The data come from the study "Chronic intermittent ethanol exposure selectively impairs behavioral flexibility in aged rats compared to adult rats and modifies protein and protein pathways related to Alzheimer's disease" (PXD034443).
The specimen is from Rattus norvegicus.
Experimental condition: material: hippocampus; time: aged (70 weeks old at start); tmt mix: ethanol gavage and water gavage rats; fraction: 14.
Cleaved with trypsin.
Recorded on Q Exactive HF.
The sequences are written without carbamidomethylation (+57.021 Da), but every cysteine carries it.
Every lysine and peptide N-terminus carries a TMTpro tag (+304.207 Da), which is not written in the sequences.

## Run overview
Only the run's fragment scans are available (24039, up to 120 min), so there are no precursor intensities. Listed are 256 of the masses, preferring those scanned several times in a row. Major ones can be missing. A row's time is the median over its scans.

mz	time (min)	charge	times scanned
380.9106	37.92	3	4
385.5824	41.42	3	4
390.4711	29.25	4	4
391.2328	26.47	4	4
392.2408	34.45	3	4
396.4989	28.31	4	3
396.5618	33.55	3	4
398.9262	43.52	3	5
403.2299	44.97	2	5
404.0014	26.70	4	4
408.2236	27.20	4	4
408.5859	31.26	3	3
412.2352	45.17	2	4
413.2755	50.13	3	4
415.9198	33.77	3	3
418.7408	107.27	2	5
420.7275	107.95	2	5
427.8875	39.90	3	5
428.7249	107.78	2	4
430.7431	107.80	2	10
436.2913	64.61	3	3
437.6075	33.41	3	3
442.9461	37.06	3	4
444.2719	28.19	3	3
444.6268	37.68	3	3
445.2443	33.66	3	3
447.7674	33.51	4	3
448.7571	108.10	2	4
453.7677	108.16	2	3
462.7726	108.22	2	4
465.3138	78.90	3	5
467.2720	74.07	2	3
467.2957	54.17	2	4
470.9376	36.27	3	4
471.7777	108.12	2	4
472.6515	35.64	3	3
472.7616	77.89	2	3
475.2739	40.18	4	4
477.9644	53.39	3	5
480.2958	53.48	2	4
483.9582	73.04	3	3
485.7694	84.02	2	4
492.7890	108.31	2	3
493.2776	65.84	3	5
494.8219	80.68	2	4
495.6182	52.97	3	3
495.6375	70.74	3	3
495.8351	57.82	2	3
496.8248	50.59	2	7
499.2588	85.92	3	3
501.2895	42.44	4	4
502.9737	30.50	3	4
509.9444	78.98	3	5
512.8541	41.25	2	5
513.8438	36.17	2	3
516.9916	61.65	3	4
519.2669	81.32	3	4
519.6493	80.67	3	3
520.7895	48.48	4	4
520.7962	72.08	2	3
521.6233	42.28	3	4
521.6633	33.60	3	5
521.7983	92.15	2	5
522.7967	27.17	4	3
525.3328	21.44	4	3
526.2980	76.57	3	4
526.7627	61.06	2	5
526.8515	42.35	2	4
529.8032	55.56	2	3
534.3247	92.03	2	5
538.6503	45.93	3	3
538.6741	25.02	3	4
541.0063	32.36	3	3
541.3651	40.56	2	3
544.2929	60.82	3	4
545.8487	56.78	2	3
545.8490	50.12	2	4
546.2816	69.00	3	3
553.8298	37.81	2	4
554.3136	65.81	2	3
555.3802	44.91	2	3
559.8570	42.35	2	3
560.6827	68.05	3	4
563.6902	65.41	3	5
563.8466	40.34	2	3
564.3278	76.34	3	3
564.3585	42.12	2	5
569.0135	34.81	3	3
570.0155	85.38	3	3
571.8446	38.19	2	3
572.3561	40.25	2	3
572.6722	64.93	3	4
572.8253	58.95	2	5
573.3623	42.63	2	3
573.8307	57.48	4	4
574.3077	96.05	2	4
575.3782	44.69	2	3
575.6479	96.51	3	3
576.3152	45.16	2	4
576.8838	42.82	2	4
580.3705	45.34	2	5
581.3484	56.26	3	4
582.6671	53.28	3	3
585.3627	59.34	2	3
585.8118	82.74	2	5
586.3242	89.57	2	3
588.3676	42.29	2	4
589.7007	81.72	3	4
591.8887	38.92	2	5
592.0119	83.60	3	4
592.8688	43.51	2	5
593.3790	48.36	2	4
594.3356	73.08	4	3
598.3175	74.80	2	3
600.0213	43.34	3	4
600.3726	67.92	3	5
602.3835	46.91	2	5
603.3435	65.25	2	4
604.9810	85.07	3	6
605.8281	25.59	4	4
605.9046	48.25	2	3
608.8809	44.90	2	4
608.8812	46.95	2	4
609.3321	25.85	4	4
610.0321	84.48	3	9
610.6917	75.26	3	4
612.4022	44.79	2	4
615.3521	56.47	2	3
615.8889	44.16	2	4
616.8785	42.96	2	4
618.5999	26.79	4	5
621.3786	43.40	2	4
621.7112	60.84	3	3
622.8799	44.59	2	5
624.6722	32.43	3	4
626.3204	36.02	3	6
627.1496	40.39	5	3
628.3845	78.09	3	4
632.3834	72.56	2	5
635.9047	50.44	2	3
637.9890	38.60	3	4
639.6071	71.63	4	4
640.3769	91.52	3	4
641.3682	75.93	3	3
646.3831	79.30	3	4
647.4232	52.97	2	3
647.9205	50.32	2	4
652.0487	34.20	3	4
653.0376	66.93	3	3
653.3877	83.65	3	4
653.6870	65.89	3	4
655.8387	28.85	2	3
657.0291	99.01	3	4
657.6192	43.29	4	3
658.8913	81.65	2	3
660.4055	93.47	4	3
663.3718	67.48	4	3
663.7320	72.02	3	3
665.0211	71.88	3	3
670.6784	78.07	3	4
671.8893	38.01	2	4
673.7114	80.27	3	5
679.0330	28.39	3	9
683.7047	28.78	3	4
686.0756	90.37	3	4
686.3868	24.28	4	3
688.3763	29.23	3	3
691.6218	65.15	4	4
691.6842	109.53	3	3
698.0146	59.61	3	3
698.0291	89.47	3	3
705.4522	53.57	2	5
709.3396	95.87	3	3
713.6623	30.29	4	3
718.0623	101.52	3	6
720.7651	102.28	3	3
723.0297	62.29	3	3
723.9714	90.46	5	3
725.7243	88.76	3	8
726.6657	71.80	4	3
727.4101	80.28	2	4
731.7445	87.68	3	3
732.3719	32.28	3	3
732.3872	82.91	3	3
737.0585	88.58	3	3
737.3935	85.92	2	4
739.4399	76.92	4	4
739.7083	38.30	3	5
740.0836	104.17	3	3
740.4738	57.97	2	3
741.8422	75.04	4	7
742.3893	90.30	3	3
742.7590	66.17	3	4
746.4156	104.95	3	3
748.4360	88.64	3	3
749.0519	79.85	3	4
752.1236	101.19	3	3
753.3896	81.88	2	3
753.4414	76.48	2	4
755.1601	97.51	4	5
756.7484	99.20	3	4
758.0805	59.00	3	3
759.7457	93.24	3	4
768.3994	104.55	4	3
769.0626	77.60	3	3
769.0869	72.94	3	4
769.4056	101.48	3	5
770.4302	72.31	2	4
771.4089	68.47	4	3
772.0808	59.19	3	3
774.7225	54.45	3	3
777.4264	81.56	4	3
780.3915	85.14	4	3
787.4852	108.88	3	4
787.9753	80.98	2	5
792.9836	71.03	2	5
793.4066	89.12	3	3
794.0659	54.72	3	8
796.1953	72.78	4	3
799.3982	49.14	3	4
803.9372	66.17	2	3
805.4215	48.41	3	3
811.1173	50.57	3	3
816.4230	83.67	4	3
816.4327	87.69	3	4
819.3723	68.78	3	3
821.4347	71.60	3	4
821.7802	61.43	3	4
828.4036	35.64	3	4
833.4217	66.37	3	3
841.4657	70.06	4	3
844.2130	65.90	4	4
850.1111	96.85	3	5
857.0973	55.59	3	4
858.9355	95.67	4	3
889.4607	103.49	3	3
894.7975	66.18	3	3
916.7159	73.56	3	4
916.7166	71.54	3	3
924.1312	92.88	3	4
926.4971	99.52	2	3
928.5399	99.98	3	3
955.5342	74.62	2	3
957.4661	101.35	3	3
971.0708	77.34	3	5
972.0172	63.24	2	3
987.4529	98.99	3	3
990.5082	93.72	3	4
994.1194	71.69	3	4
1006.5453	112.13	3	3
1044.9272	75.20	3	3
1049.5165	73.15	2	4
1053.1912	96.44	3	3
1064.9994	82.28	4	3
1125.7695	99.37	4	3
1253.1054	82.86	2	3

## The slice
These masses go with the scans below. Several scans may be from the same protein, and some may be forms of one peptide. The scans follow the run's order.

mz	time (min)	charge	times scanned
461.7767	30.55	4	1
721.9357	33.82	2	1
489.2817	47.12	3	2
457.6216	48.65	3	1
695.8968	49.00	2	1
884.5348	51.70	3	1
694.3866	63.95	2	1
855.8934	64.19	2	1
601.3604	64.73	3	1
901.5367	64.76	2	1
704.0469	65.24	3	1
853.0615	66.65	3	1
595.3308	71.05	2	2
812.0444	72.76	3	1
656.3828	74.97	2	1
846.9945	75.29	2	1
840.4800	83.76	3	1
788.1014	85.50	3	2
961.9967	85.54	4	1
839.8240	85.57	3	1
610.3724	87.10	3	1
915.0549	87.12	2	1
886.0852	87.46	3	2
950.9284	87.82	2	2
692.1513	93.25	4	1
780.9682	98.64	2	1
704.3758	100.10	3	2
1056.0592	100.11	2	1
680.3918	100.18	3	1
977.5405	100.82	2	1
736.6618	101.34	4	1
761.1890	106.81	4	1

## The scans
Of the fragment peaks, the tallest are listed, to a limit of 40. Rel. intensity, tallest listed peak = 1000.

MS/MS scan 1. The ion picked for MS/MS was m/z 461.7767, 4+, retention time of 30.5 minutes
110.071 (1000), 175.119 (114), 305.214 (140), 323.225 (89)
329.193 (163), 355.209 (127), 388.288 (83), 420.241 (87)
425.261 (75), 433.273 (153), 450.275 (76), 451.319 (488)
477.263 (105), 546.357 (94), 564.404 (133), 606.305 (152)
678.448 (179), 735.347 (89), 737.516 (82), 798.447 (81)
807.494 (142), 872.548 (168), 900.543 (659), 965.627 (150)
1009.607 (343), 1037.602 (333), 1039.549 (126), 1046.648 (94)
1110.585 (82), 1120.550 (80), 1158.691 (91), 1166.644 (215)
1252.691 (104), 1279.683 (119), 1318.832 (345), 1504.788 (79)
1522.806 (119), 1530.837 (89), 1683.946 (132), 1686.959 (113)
Peak annotations: 110.071 (H immonium), 175.119 (y1), 305.214 (tag ion), 425.261 (y3), 546.357 (b3), 798.447 (y6), 1046.648 (b7)
Best candidate: GLAHLHIHHVIHR
P(correct): 0.90

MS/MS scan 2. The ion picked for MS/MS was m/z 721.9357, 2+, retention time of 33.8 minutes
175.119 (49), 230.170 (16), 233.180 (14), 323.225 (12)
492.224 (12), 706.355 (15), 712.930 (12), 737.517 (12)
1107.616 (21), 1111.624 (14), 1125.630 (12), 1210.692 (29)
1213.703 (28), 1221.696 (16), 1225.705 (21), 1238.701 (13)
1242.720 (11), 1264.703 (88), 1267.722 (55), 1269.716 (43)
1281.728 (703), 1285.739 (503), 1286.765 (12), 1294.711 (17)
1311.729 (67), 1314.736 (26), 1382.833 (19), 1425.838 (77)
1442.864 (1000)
Peak annotations: 175.119 (y1), 492.224 (y4), 706.355 (y6), 712.930 (parent-H2O²⁺), 737.517 (b1), 1442.864 (parent)
Best candidate: KLTGMER
P(correct): 0.90

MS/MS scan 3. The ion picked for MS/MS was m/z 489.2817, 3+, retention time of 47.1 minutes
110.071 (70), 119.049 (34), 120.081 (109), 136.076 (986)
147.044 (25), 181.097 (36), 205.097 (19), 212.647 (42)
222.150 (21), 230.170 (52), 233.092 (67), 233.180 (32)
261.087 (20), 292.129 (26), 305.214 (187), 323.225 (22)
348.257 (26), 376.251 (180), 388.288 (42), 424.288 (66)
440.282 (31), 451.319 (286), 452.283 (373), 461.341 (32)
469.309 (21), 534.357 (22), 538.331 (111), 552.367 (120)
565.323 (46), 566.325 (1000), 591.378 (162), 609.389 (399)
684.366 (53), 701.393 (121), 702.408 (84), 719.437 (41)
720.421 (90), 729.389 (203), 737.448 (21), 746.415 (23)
Peak annotations: 120.081 (F immonium), 136.076 (Y immonium), 292.129 (YQ internal), 305.214 (tag ion), 424.288 (a1), 451.319 (y1), 452.283 (b1), 534.357 (y2-H2O), 538.331 (a2), 552.367 (y2), 566.325 (b2), 591.378 (y3-H2O), 609.389 (y3), 701.393 (a3), 719.437 (y4-H2O), 720.421 (y4-NH3), 729.389 (b3), 737.448 (y4)
Best candidate: FNYQGTK
P(correct): 0.99

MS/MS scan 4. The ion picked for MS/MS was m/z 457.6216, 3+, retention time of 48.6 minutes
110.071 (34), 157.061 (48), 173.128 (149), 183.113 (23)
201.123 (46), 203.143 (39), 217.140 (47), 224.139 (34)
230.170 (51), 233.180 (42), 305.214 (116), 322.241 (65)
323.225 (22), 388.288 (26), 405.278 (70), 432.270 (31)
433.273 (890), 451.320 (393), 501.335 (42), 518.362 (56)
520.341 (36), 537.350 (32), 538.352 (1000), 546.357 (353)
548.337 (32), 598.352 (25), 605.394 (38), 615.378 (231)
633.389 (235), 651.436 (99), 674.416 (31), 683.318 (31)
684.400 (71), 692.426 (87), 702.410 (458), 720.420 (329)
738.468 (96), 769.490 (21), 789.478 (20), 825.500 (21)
Peak annotations: 173.128 (LS-CO internal), 183.113 (LS-H2O internal), 201.123 (LS internal), 305.214 (tag ion), 405.278 (a1), 433.273 (b1), 451.320 (y1), 518.362 (a2), 520.341 (y2-H2O), 538.352 (y2), 546.357 (b2), 605.394 (a3), 615.378 (b3-H2O), 633.389 (b3), 651.436 (y3), 692.426 (a4), 702.410 (b4-H2O), 720.420 (b4), 738.468 (y4), 825.500 (y5)
Best candidate: QLSSLSK
P(correct): 0.99

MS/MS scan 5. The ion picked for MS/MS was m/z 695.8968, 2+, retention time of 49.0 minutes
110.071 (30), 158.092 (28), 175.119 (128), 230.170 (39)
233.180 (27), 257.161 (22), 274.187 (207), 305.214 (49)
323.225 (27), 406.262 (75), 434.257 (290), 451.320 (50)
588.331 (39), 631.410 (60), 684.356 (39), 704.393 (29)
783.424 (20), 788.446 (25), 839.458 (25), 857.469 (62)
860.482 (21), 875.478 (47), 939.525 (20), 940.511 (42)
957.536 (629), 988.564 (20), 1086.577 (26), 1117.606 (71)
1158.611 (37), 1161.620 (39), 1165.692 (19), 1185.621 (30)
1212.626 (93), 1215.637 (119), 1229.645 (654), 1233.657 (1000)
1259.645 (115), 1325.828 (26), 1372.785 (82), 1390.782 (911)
Peak annotations: 158.092 (y1-NH3), 175.119 (y1), 257.161 (y2-NH3), 274.187 (y2), 305.214 (tag ion), 406.262 (a1), 434.257 (b1), 588.331 (b3), 704.393 (y6), 788.446 (b5), 857.469 (b6-H2O), 860.482 (y8), 875.478 (b6), 939.525 (y9-H2O), 940.511 (y9-NH3), 957.536 (y9), 988.564 (b7), 1117.606 (b8), 1390.782 (parent)
Best candidate: EPGVTSIEVR
P(correct): 0.99

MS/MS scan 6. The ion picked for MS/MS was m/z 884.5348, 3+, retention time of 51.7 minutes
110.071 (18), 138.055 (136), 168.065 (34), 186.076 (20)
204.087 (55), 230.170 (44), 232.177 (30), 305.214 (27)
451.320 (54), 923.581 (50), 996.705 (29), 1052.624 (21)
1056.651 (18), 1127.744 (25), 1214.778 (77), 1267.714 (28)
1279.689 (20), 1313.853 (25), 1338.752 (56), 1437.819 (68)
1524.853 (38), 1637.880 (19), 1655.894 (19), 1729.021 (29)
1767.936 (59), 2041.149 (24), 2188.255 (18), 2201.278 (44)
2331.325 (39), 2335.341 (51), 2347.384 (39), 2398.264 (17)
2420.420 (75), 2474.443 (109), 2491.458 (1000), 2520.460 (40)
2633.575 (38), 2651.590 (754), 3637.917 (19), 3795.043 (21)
Peak annotations: 305.214 (tag ion), 451.320 (y1), 923.581 (b3), 996.705 (y3), 1052.624 (b4), 1127.744 (y4), 1214.778 (y5), 1267.714 (b6), 1313.853 (y6), 1338.752 (b7), 1437.819 (b8), 1524.853 (b9), 1637.880 (b10-H2O), 1655.894 (b10), 1729.021 (y10), 2201.278 (b12), 2651.590 (parent)
Best candidate: AKDEQSAVSMLKK
P(correct): 0.99

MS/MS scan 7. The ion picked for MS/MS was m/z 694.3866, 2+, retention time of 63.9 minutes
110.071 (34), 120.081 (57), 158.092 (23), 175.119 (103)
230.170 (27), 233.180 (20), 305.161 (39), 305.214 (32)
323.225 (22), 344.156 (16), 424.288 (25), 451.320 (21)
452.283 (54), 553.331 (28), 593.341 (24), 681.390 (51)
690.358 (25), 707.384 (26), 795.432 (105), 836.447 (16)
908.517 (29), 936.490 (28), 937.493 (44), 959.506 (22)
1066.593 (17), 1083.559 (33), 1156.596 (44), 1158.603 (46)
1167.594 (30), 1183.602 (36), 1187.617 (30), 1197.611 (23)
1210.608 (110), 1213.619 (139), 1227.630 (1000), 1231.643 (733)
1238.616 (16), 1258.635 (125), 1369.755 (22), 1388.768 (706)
Peak annotations: 120.081 (F immonium), 158.092 (y1-NH3), 175.119 (y1), 305.161 (y2-NH3), 305.214 (tag ion), 424.288 (a1), 452.283 (b1), 553.331 (b2), 593.341 (y5), 681.390 (b3), 690.358 (y6-NH3), 707.384 (y6), 795.432 (b4), 908.517 (b5), 936.490 (y8), 1066.593 (b7)
Best candidate: FTQNLSAFR
P(correct): 0.99

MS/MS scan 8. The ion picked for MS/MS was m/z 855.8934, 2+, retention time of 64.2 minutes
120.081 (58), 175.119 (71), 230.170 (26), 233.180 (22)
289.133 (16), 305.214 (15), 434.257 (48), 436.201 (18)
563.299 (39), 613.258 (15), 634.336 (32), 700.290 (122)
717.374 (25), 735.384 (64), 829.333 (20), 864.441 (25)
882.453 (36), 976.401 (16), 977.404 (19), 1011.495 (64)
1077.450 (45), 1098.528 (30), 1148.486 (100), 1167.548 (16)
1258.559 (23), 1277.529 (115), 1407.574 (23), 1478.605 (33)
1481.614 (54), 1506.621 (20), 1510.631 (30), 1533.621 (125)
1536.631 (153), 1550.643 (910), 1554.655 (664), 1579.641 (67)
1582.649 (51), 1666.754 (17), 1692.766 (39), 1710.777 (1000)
Peak annotations: 120.081 (F immonium), 175.119 (y1), 289.133 (y2-NH3), 305.214 (tag ion), 434.257 (b1), 436.201 (y3-NH3), 563.299 (b2), 613.258 (y4), 634.336 (b3), 700.290 (y5), 717.374 (b4-H2O), 735.384 (b4), 829.333 (y6), 864.441 (b5-H2O), 882.453 (b5), 976.401 (y7), 977.404 (y7 13C), 1011.495 (b6), 1077.450 (y8), 1098.528 (b7), 1148.486 (y9), 1258.559 (b8), 1277.529 (y10), 1710.777 (parent)
Best candidate: EEATFESCFMR
P(correct): 0.99

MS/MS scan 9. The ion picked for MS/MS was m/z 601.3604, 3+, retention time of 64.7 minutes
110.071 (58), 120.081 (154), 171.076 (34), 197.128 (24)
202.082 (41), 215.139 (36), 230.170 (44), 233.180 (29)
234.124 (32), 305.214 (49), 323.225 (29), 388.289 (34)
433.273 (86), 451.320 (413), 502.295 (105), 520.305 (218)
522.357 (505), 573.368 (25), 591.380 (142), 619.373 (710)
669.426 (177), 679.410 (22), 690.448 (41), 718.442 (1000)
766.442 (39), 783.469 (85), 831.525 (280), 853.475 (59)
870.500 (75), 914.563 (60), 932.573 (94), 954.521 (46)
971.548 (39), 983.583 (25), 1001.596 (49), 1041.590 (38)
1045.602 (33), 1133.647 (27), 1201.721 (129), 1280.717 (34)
Peak annotations: 120.081 (F immonium), 197.128 (LT-H2O internal), 202.082 (SN internal), 215.139 (LT internal), 305.214 (tag ion), 433.273 (b1), 451.320 (y1), 502.295 (b2-H2O), 520.305 (b2), 522.357 (y2), 591.380 (a3), 619.373 (b3), 669.426 (y3), 690.448 (a4), 718.442 (b4), 766.442 (y4-NH3), 783.469 (y4), 831.525 (b5), 853.475 (y5-NH3), 870.500 (y5), 914.563 (b6-H2O), 932.573 (b6), 954.521 (y6-NH3), 971.548 (y6), 1001.596 (b7-H2O), 1133.647 (b8), 1280.717 (b9)
Best candidate: QSVVLTSNFAK
P(correct): 0.99

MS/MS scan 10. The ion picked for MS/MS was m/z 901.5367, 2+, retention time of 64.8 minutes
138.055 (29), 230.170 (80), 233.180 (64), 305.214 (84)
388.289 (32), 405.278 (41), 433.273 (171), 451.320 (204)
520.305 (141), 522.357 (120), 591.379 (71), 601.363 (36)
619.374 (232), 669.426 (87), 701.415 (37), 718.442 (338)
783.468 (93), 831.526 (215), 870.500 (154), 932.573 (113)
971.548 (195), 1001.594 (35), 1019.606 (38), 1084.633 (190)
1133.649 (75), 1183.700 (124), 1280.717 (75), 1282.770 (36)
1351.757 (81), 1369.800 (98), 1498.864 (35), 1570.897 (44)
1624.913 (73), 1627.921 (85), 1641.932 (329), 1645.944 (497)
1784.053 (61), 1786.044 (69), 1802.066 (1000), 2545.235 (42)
Same neutral mass as scan 9, in a different charge state and at about the same time. Recurring here: scan 9's b8, b9, y1, y2, y3, y4, y5 and y6.
Peak annotations: 305.214 (tag ion), 405.278 (a1), 433.273 (b1), 451.320 (y1), 520.305 (b2), 522.357 (y2), 591.379 (a3), 601.363 (b3-H2O), 619.374 (b3), 669.426 (y3), 701.415 (b4-NH3), 718.442 (b4), 783.468 (y4), 831.526 (b5), 870.500 (y5), 932.573 (b6), 971.548 (y6), 1001.594 (b7-H2O), 1019.606 (b7), 1084.633 (y7), 1133.649 (b8), 1183.700 (y8), 1280.717 (b9), 1282.770 (y9), 1351.757 (b10), 1369.800 (y10), 1802.066 (parent)
Best candidate: QSVVLTSNFAK
P(correct): 0.99

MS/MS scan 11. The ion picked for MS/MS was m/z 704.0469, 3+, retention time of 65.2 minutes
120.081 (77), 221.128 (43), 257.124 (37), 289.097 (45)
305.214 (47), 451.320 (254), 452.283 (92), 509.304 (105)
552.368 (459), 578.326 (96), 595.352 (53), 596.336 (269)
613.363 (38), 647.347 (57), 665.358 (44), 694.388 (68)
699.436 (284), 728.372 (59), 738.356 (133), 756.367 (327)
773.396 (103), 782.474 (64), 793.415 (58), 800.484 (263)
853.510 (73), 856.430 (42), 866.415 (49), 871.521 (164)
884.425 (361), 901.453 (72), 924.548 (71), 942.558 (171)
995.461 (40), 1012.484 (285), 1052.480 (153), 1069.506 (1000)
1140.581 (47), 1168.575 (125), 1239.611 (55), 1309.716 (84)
Peak annotations: 120.081 (F immonium), 257.124 (QQ internal), 289.097 (CQ internal), 305.214 (tag ion), 451.320 (y1), 452.283 (b1), 509.304 (b2), 552.368 (y2), 578.326 (b3-H2O), 596.336 (b3), 699.436 (y3), 728.372 (a4), 738.356 (b4-H2O), 756.367 (b4), 782.474 (y4-H2O), 800.484 (y4), 853.510 (y5-H2O), 856.430 (a5), 866.415 (b5-H2O), 871.521 (y5), 884.425 (b5), 924.548 (y6-H2O), 942.558 (y6), 995.461 (b6-NH3), 1012.484 (b6), 1052.480 (b7-NH3), 1069.506 (b7), 1140.581 (a8), 1168.575 (b8), 1239.611 (b9)
Best candidate: FGSCQQGVAATFTK
P(correct): 0.99

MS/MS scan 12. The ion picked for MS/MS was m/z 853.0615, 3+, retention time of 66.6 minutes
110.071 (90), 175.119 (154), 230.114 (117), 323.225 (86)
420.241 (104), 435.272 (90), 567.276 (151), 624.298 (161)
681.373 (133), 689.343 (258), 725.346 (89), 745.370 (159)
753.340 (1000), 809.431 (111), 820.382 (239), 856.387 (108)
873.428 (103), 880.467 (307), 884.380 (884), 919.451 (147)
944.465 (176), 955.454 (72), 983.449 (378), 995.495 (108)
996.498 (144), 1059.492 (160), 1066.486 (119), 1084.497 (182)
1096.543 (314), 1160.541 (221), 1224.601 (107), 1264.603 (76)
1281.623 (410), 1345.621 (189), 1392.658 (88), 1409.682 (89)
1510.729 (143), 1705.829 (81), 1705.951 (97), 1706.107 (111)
Peak annotations: 175.119 (y1), 230.114 (TQ internal), 420.241 (b1), 435.272 (y3), 567.276 (b2), 624.298 (b3), 681.373 (y5-CH4SO), 689.343 (b4-CH4SO), 725.346 (a4), 745.370 (y5), 753.340 (b4), 809.431 (y6-CH4SO), 820.382 (b5-CH4SO), 856.387 (a5), 873.428 (y6), 880.467 (y7-CH4SO), 884.380 (b5), 919.451 (b6-CH4SO), 944.465 (y7), 955.454 (a6), 983.449 (b6), 995.495 (y8-CH4SO), 1059.492 (y8), 1066.486 (b7-H2O), 1084.497 (b7), 1096.543 (y9-CH4SO), 1160.541 (y9), 1224.601 (y10-CH4SO), 1281.623 (y11-CH4SO), 1345.621 (y11), 1409.682 (y12-CH4SO), 1510.729 (y13-CH4SO)
Best candidate: DM[Oxidation]GEMVTQGQTDAQYM[Oxidation]FLR
P(correct): 0.99

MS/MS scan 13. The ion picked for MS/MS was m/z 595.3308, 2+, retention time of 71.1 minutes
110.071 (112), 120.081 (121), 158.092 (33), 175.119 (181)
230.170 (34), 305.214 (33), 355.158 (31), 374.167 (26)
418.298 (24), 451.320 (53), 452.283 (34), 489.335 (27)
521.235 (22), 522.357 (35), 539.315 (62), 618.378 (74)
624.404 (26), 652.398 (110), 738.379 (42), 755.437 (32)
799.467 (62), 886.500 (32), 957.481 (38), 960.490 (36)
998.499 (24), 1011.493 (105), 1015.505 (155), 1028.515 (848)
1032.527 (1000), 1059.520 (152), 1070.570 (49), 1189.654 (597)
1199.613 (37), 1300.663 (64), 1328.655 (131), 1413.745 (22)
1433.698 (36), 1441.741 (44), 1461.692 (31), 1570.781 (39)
Peak annotations: 120.081 (F immonium), 158.092 (y1-NH3), 175.119 (y1), 305.214 (tag ion), 374.167 (y3-NH3), 452.283 (b1), 521.235 (y4-NH3), 539.315 (b2), 624.404 (a3), 652.398 (b3), 738.379 (y6), 799.467 (b4), 886.500 (b5), 1189.654 (parent)
Best candidate: FSLFSER
P(correct): 0.99

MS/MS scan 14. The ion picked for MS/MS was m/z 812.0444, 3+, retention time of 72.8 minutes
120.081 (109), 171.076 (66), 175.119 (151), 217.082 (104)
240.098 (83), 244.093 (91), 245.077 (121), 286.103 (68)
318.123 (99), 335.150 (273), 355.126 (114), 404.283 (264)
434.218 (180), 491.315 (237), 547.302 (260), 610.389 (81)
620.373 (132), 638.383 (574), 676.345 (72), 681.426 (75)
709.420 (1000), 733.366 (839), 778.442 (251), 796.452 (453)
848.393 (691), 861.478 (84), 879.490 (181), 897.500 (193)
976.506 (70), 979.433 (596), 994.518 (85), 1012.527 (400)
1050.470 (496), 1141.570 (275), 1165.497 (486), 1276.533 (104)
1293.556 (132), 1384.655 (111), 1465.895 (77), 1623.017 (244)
Peak annotations: 120.081 (F immonium), 175.119 (y1), 217.082 (TD internal), 244.093 (QD internal), 245.077 (DE internal), 318.123 (y2-NH3), 335.150 (y2), 404.283 (b1), 434.218 (y3), 491.315 (b2), 547.302 (y4), 610.389 (a3), 620.373 (b3-H2O), 638.383 (b3), 676.345 (y5), 681.426 (a4), 709.420 (b4), 733.366 (y6), 778.442 (b5-H2O), 796.452 (b5), 848.393 (y7), 879.490 (b6-H2O), 897.500 (b6), 979.433 (y8), 994.518 (b7-H2O), 1012.527 (b7), 1050.470 (y9), 1141.570 (b8), 1165.497 (y10), 1276.533 (y11-NH3), 1293.556 (y11), 1384.655 (b10)
Best candidate: VSFASTDEQDAMDGELVCR
P(correct): 0.99

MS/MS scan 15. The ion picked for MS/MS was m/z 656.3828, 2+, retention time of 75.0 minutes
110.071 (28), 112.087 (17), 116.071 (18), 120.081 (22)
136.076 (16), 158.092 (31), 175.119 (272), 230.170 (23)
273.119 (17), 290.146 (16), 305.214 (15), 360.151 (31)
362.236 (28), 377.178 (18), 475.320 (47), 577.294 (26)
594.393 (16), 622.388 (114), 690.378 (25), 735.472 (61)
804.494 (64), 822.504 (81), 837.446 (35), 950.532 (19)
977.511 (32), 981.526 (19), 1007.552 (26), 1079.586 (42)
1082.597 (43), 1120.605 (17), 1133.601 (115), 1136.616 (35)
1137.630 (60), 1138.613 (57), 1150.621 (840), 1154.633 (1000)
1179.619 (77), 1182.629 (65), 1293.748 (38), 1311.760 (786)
Peak annotations: 112.087 (R-NH3 immonium), 120.081 (F immonium), 158.092 (y1-NH3), 175.119 (y1), 273.119 (y2-NH3), 290.146 (y2), 305.214 (tag ion), 360.151 (y3-NH3), 362.236 (b1), 377.178 (y3), 475.320 (b2), 577.294 (y5), 594.393 (a3), 622.388 (b3), 690.378 (y6), 735.472 (b4), 804.494 (b5-H2O), 822.504 (b5), 837.446 (y7), 950.532 (y8), 1311.760 (parent)
Best candidate: GLFISISDR
P(correct): 0.99

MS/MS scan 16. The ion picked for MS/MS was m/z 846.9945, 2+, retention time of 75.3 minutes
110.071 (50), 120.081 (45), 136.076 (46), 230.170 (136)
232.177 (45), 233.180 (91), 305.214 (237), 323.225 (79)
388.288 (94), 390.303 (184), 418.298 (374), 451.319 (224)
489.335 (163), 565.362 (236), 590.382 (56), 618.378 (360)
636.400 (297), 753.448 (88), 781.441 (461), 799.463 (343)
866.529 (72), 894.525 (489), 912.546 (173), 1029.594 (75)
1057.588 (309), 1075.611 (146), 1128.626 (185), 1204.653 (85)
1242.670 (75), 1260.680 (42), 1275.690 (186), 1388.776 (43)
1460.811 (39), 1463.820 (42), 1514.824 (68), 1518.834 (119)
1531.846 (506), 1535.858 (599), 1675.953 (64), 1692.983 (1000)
Peak annotations: 136.076 (Y immonium), 305.214 (tag ion), 390.303 (a1), 418.298 (b1), 451.319 (y1), 489.335 (b2), 565.362 (y2), 590.382 (a3), 618.378 (b3), 636.400 (y3), 753.448 (a4), 781.441 (b4), 799.463 (y4), 866.529 (a5), 894.525 (b5), 912.546 (y5), 1029.594 (a6), 1057.588 (b6), 1075.611 (y6), 1128.626 (b7), 1204.653 (y7), 1242.670 (b8), 1275.690 (y8), 1692.983 (parent)
Best candidate: IAEYLYANK
P(correct): 0.99

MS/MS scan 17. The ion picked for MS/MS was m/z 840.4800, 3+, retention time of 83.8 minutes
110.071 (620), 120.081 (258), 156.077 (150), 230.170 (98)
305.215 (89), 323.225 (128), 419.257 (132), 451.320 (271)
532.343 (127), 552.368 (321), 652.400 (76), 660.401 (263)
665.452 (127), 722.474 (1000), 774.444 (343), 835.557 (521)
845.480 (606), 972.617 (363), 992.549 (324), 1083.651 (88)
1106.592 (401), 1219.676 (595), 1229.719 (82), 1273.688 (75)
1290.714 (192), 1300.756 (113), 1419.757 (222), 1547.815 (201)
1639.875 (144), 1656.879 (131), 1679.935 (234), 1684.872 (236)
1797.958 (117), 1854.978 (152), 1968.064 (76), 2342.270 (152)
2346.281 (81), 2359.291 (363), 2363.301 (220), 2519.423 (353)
Peak annotations: 110.071 (H immonium), 120.081 (F immonium), 305.215 (tag ion), 419.257 (b1), 451.320 (y1), 532.343 (b2), 552.368 (y2), 660.401 (b3), 665.452 (y3), 722.474 (y4), 774.444 (b4), 835.557 (y5), 845.480 (b5), 972.617 (y6), 992.549 (b6), 1083.651 (y7-NH3), 1106.592 (b7), 1219.676 (b8), 1229.719 (y8), 1273.688 (b9-NH3), 1290.714 (b9), 1300.756 (y9), 1419.757 (b10), 1547.815 (b11), 1656.879 (a12), 1684.872 (b12), 1797.958 (b13), 1854.978 (b14), 1968.064 (b15), 2519.423 (parent)
Best candidate: NLQNAFNLAEQHLGLTK
P(correct): 0.99

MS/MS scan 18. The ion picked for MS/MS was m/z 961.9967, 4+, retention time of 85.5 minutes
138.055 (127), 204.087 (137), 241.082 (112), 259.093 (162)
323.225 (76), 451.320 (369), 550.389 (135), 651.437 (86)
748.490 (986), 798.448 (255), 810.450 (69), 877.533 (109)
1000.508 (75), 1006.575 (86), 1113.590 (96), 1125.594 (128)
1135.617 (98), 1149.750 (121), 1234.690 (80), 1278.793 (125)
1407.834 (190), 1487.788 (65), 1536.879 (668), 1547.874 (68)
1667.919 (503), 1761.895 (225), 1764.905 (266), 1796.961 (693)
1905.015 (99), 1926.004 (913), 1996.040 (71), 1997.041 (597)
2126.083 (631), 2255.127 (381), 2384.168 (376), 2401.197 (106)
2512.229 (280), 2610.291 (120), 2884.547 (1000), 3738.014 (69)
Peak annotations: 241.082 (EE-H2O internal), 259.093 (EE internal), 451.320 (y1), 550.389 (y2), 651.437 (y3), 748.490 (y4), 877.533 (y5), 1006.575 (y6), 1135.617 (y7), 1149.750 (b5), 1234.690 (y8), 1278.793 (b6), 1407.834 (b7), 1536.879 (b8), 1667.919 (b9), 1796.961 (b10), 1926.004 (b11), 1997.041 (b12), 2126.083 (b13), 2255.127 (b14), 2384.168 (b15), 2512.229 (b16)
Best candidate: IKAEVEEEMEEAEEEQVVEEEPTVK
P(correct): 0.99

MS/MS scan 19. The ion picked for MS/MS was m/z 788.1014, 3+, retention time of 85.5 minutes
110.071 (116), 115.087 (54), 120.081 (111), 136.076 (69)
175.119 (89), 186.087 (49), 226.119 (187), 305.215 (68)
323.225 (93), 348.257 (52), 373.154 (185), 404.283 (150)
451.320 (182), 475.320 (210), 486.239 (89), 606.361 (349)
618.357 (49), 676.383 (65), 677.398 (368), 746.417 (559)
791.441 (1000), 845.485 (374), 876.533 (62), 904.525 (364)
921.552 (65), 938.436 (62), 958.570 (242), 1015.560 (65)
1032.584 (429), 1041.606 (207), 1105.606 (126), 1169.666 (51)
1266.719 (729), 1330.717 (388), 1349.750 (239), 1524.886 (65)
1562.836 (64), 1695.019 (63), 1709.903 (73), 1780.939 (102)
Peak annotations: 175.119 (y1), 186.087 (AN internal), 226.119 (QP internal), 305.215 (tag ion), 373.154 (PQM[Oxidation] internal), 404.283 (b1), 475.320 (b2), 486.239 (PQM[Oxidation]L internal), 606.361 (b3), 618.357 (y6), 677.398 (b4), 746.417 (y8), 791.441 (b5), 845.485 (y9), 876.533 (a6), 904.525 (b6), 958.570 (y10), 1015.560 (b7-NH3), 1032.584 (b7), 1041.606 (y11-CH4SO), 1105.606 (y11), 1169.666 (y12-CH4SO), 1266.719 (y13-CH4SO), 1330.717 (y13)
Best candidate: VAMANIQPQM[Oxidation]LVAGATSIAR
P(correct): 0.99

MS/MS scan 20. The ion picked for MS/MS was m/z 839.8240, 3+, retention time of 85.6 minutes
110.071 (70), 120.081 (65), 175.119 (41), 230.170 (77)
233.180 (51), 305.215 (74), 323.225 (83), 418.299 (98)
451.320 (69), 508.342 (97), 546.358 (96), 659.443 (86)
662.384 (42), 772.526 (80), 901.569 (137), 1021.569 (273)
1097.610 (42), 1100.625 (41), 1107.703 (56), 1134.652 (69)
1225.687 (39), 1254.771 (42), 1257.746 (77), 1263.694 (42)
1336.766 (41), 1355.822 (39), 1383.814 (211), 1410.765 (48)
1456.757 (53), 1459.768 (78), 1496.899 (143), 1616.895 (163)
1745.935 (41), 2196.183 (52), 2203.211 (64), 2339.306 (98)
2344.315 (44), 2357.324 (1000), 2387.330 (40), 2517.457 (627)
Peak annotations: 120.081 (F immonium), 175.119 (y1), 305.215 (tag ion), 662.384 (y6), 1021.569 (y9), 1107.703 (b4), 1134.652 (y10), 1254.771 (b5), 1263.694 (y11), 1355.822 (a6), 1383.814 (b6), 1410.765 (y12), 1496.899 (b7), 2517.457 (parent)
Best candidate: KLQEFELPYVSVTSLR
P(correct): 0.90

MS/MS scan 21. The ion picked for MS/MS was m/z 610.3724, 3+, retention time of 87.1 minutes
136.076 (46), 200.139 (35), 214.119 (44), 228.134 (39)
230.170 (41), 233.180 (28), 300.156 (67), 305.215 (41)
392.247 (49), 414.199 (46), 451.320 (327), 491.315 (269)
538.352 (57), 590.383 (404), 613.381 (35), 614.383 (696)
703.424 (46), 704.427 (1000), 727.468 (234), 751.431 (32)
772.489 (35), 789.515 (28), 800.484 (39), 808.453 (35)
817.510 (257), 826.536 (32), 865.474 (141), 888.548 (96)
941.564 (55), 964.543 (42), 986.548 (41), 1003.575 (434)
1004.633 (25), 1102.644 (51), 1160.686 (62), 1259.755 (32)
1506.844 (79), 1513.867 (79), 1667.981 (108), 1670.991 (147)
Peak annotations: 136.076 (Y immonium), 200.139 (NL-CO internal), 214.119 (VN internal), 228.134 (NL internal), 300.156 (LAD internal), 305.215 (tag ion), 392.247 (b1), 414.199 (NLAD internal), 451.320 (y1), 491.315 (b2), 590.383 (b3), 614.383 (y2), 704.427 (b4), 727.468 (y3), 789.515 (a5), 800.484 (b5-NH3), 817.510 (b5), 826.536 (y4), 888.548 (b6), 941.564 (y5), 986.548 (b7-NH3), 1003.575 (b7), 1102.644 (b8)
Best candidate: SVVNLADVIYK
P(correct): 0.99

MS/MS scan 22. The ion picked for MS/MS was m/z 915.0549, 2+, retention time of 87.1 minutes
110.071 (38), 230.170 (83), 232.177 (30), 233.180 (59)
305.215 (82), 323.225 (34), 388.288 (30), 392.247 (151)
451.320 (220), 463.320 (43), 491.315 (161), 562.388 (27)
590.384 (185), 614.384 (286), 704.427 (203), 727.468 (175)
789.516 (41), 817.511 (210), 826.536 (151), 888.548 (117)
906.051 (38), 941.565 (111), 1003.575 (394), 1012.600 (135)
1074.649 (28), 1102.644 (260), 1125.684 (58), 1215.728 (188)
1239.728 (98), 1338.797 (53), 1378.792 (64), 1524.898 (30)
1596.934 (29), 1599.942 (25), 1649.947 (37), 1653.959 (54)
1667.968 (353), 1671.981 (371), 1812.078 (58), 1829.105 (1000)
Same neutral mass as scan 21, at another charge and at about the same time. Shared peaks include scan 21's b6, b7, b8, y1, y2, y3, y4 and y5.
Peak annotations: 305.215 (tag ion), 392.247 (b1), 451.320 (y1), 463.320 (a2), 491.315 (b2), 562.388 (a3), 590.384 (b3), 614.384 (y2), 704.427 (b4), 727.468 (y3), 789.516 (a5), 817.511 (b5), 826.536 (y4), 888.548 (b6), 906.051 (parent-H2O²⁺), 941.565 (y5), 1003.575 (b7), 1012.600 (y6), 1074.649 (a8), 1102.644 (b8), 1125.684 (y7), 1215.728 (b9), 1239.728 (y8), 1338.797 (y9), 1378.792 (b10), 1829.105 (parent)
Best candidate: SVVNLADVIYK
P(correct): 0.99

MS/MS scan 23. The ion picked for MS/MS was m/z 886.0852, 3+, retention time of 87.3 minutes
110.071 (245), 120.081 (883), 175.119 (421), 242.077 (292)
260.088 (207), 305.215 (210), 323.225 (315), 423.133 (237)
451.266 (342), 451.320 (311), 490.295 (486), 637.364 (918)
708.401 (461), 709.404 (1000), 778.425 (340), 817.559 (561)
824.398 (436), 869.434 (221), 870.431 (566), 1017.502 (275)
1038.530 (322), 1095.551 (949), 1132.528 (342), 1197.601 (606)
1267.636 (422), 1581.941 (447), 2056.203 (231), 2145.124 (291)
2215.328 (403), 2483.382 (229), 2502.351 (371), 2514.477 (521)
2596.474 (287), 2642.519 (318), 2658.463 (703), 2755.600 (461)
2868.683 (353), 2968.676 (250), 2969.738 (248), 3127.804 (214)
Peak annotations: no assignments
Best candidate: unidentified

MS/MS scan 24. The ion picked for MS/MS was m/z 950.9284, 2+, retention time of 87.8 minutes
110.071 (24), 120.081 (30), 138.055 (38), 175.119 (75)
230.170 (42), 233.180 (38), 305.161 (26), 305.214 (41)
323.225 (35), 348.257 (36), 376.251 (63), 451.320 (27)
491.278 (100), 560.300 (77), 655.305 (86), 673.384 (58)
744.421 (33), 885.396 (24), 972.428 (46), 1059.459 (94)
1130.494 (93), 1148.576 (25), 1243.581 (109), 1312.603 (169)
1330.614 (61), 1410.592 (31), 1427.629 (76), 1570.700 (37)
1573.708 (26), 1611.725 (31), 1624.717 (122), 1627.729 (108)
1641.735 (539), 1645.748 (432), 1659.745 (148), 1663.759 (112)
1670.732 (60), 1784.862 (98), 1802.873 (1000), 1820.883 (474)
Peak annotations: 120.081 (F immonium), 175.119 (y1), 305.161 (y2-NH3), 305.214 (tag ion), 348.257 (a1), 376.251 (b1), 491.278 (b2), 560.300 (b3-H3PO4), 655.305 (y5), 673.384 (b4-H3PO4), 744.421 (b5-H3PO4), 885.396 (y7), 972.428 (y8), 1059.459 (y9), 1130.494 (y10), 1148.576 (b9-H3PO4), 1243.581 (y11), 1312.603 (y12-H3PO4), 1427.629 (y13-H3PO4)
Best candidate: ADS[Phospho]LASSTEMAMFR
P(correct): 0.99

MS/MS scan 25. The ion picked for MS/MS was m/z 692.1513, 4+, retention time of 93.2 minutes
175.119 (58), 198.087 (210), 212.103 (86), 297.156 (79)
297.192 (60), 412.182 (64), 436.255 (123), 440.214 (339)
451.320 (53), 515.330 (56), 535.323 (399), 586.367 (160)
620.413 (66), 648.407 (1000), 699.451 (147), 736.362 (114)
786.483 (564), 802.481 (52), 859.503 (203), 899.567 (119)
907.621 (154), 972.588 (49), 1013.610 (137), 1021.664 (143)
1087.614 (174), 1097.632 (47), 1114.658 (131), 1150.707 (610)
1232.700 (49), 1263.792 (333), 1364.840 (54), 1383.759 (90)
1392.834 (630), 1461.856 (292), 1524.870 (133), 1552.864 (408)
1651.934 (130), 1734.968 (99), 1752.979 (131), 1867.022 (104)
Peak annotations: 175.119 (y1), 515.330 (y4), 586.367 (y5), 699.451 (y6), 786.483 (y7), 899.567 (y8), 907.621 (b3), 1013.610 (y9), 1021.664 (b4), 1097.632 (y10-NH3), 1114.658 (y10), 1150.707 (b5), 1263.792 (b6), 1364.840 (a7), 1392.834 (b7), 1524.870 (a8), 1552.864 (b8), 1651.934 (b9), 1734.968 (b10-H2O), 1752.979 (b10), 1867.022 (b11)
Best candidate: GIKNELECVTNISLANIIR
P(correct): 0.99

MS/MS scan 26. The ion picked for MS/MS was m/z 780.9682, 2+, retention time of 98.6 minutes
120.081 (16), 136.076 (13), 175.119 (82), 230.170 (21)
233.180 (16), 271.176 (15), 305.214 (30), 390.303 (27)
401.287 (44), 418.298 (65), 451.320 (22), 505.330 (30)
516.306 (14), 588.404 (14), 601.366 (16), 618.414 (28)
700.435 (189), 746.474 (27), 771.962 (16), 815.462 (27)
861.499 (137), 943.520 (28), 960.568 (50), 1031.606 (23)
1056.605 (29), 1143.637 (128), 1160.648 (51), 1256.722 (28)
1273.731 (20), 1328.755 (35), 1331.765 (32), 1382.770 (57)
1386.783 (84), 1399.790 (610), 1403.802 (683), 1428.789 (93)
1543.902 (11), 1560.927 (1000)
Peak annotations: 175.119 (y1), 271.176 (y2-NH3), 305.214 (tag ion), 390.303 (a1), 401.287 (y3), 418.298 (b1), 505.330 (b2), 601.366 (y5), 618.414 (b3), 700.435 (y6), 746.474 (b4), 771.962 (parent-H2O²⁺), 815.462 (y7), 861.499 (b5), 943.520 (y8), 960.568 (b6), 1031.606 (b7), 1056.605 (y9), 1143.637 (y10), 1160.648 (b8), 1273.731 (b9), 1560.927 (parent)
Best candidate: LSLQDVAELLR
P(correct): 0.99

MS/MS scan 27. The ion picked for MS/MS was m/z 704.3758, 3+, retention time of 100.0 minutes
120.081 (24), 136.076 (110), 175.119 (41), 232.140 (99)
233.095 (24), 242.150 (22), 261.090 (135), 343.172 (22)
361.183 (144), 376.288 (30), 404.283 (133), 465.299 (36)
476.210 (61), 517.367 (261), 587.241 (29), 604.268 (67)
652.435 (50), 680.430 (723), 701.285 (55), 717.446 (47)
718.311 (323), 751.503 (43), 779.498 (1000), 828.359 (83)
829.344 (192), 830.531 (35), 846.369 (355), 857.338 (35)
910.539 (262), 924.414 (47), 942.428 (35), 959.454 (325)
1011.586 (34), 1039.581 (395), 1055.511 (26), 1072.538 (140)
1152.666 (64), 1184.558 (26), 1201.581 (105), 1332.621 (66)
Peak annotations: 136.076 (Y immonium), 175.119 (y1), 232.140 (y2), 233.095 (ME-CO internal), 242.150 (LQ internal), 261.090 (ME internal), 343.172 (y3-H2O), 361.183 (y3), 376.288 (a1), 404.283 (b1), 476.210 (y4), 517.367 (b2), 587.241 (y5-NH3), 604.268 (y5), 652.435 (a3), 680.430 (b3), 701.285 (y6-NH3), 718.311 (y6), 751.503 (a4), 779.498 (b4), 828.359 (y7-H2O), 829.344 (y7-NH3), 846.369 (y7), 910.539 (b5), 942.428 (y8-NH3), 959.454 (y8), 1011.586 (a6), 1039.581 (b6), 1055.511 (y9-NH3), 1072.538 (y9), 1152.666 (b7), 1184.558 (y10-NH3), 1201.581 (y10), 1332.621 (y11)
Best candidate: VLYVMELLQNQDEGR
P(correct): 0.99

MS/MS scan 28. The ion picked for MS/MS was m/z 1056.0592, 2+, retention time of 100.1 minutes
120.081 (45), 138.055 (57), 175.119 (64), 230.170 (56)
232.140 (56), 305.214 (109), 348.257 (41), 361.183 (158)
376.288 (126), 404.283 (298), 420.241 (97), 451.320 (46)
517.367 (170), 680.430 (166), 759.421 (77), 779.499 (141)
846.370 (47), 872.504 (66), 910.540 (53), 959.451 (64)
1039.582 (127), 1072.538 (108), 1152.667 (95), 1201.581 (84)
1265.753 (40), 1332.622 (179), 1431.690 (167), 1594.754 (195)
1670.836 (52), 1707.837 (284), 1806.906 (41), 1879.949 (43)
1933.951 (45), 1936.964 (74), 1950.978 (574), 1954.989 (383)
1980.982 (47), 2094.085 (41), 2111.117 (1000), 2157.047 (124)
Same neutral mass as scan 27, in a different charge state and at about the same time. Shared peaks include scan 27's y1, y2, y3, y7, y8, y9, y10 and y11.
Peak annotations: 175.119 (y1), 232.140 (y2), 305.214 (tag ion), 361.183 (y3), 376.288 (a1), 404.283 (b1), 517.367 (b2), 680.430 (b3), 779.499 (b4), 846.370 (y7), 910.540 (b5), 959.451 (y8), 1039.582 (b6), 1072.538 (y9), 1152.667 (b7), 1201.581 (y10), 1265.753 (b8), 1332.622 (y11), 1431.690 (y12), 1594.754 (y13), 1707.837 (y14), 2111.117 (parent)
Best candidate: VLYVMELLQNQDEGR
P(correct): 0.99

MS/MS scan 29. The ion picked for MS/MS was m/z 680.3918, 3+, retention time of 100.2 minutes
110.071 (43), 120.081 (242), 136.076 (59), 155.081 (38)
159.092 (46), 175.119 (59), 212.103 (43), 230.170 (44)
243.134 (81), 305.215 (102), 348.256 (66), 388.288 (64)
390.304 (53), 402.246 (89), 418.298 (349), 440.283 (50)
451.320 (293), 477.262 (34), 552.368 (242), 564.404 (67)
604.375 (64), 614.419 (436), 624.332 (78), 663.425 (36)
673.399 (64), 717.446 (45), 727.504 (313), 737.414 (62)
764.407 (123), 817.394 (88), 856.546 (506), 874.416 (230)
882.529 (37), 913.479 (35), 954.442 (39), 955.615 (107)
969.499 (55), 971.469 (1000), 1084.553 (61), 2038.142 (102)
Peak annotations: 155.081 (PG internal), 159.092 (W immonium), 175.119 (y1), 212.103 (PGG internal), 243.134 (LE internal), 305.215 (tag ion), 390.304 (a1), 402.246 (y3), 418.298 (b1), 614.419 (b3), 727.504 (b4), 817.394 (y7), 856.546 (b5), 874.416 (y8), 954.442 (y9-NH3), 955.615 (b6), 971.469 (y9), 1084.553 (y10)
Best candidate: LPVLEVLPGGGWDNLR
P(correct): 0.99

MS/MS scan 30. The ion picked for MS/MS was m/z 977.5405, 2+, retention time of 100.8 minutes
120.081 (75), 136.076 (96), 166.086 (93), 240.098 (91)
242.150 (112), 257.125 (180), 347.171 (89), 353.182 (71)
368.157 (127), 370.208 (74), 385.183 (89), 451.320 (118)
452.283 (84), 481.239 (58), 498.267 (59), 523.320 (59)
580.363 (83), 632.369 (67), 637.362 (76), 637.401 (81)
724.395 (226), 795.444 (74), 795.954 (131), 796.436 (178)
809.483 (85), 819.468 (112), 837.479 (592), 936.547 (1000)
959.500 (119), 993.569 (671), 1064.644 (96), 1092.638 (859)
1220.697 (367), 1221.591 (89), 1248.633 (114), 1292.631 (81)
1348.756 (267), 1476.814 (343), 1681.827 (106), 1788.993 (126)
Peak annotations: 120.081 (F immonium), 166.086 (y1), 242.150 (QL internal), 257.125 (QQ internal), 347.171 (y3-H2O), 370.208 (QQL internal), 385.183 (QQQ internal), 452.283 (b1), 498.267 (QQQL internal), 523.320 (b2), 637.362 (b3), 724.395 (b4), 809.483 (a5), 819.468 (b5-H2O), 837.479 (b5), 936.547 (b6), 993.569 (b7), 1064.644 (a8), 1092.638 (b8), 1220.697 (b9), 1348.756 (b10), 1476.814 (b11), 1788.993 (b14)
Best candidate: FANSLVGVQQQLQAF
P(correct): 0.99

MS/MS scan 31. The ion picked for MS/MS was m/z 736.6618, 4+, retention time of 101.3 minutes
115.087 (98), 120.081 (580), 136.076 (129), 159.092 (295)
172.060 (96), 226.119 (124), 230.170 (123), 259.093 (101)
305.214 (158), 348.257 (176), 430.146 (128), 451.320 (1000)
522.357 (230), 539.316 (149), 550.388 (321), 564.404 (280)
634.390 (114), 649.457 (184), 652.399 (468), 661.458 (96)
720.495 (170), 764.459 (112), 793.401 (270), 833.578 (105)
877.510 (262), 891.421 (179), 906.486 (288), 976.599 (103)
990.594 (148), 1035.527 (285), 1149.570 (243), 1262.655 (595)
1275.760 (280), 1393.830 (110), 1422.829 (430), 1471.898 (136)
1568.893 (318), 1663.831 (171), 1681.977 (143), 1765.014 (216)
Peak annotations: 120.081 (F immonium), 159.092 (W immonium), 305.214 (tag ion), 451.320 (y1), 522.357 (y2), 539.316 (b2), 634.390 (b3-H2O), 652.399 (b3), 764.459 (y4), 877.510 (b5), 990.594 (b6)
Best candidate: FSLPQLPPNPLEQDLWNQAK
P(correct): 0.90

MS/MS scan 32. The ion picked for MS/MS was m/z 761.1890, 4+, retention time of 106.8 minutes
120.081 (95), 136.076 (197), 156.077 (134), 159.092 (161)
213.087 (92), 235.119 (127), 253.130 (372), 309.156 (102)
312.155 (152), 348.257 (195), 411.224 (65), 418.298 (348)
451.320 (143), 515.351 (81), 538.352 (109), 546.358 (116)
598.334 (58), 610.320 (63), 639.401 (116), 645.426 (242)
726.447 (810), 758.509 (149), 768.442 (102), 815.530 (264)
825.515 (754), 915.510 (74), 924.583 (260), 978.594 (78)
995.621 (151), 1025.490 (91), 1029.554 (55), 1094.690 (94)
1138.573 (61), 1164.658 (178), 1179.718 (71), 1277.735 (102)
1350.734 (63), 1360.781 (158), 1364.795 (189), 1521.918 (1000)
Peak annotations: no assignments
Best candidate: unknown

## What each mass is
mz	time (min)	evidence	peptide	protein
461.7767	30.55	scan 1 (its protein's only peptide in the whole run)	GLAHLHIHHVIHR	Map4k4 (rests on one peptide)
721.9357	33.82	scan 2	KLTGMER	Sptbn1
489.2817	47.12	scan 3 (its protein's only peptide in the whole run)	FNYQGTK	Ncln (rests on one peptide)
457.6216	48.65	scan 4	QLSSLSK	Wasf1
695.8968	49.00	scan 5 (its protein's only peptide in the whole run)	EPGVTSIEVR	Tmem132a (rests on one peptide)
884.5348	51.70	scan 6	AKDEQSAVSMLKK	Sptbn1
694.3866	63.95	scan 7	FTQNLSAFR	Xpo7
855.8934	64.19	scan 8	EEATFESCFMR	Syt12
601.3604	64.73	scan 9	QSVVLTSNFAK	Adam11
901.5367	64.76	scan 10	QSVVLTSNFAK	Adam11
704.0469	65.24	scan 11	FGSCQQGVAATFTK	Itga6
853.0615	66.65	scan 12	DM[Oxidation]GEMVTQGQTDAQYM[Oxidation]FLR	Sptbn1
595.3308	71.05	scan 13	FSLFSER	Itga6
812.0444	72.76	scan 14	VSFASTDEQDAMDGELVCR	Xpo7
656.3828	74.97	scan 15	GLFISISDR	Me2
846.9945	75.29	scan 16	IAEYLYANK	Me2
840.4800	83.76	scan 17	NLQNAFNLAEQHLGLTK	Sptbn1
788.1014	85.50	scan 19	VAMANIQPQM[Oxidation]LVAGATSIAR	Vcl
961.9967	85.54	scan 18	IKAEVEEEMEEAEEEQVVEEEPTVK	Nop58
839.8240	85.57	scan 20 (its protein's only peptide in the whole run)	KLQEFELPYVSVTSLR	Snx17 (rests on one peptide)
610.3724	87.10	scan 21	SVVNLADVIYK	Adam11
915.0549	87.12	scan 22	SVVNLADVIYK	Adam11
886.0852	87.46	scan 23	unknown	-
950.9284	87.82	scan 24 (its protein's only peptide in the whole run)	ADS[Phospho]LASSTEMAMFR	Lrrc7 (rests on one peptide)
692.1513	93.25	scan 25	GIKNELECVTNISLANIIR	Wasf1
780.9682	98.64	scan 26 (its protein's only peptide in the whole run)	LSLQDVAELLR	Sirt3 (rests on one peptide)
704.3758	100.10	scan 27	VLYVMELLQNQDEGR	Edc4
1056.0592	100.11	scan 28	VLYVMELLQNQDEGR	Edc4
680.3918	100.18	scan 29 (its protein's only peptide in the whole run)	LPVLEVLPGGGWDNLR	Mpeg1 (rests on one peptide)
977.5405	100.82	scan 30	FANSLVGVQQQLQAF	Sptbn1
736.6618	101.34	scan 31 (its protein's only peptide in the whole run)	FSLPQLPPNPLEQDLWNQAK	Bbs1 (rests on one peptide)
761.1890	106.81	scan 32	unknown	-

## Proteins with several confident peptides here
- Scans 2, 6, 12, 17 and 30: 5 peptides of Spectrin beta chain (Sptbn1, A6JQC5). These scans cover residues 233-249, 330-344, 997-1003, 1123-1141 and 1621-1633 of its 2363 residues.
- Scans 4 and 25: 2 peptides of Actin-binding protein WASF1 (Wasf1, Q5BJU7). These scans cover residues 21-46 of its 559 residues.
- Scans 7 and 14: 2 peptides of Exportin 7 (Xpo7, F1LQM9). These scans cover residues 509-527 and 1059-1067 of its 1088 residues.
- Scans 9, 10, 21 and 22: 2 peptides of ADAM metallopeptidase domain 11 (Adam11, D4A6U1). These scans cover residues 222-243 of its 794 residues.
- Scans 11 and 13: 2 peptides of Integrin subunit alpha 6 (Itga6, A0ABK0LL92). These scans cover residues 185-198 and 954-960 of its 1129 residues.
- Scans 15 and 16: 2 peptides of Malic enzyme (Me2, A0A0G2K502). These scans cover residues 146-154 and 544-552 of its 598 residues.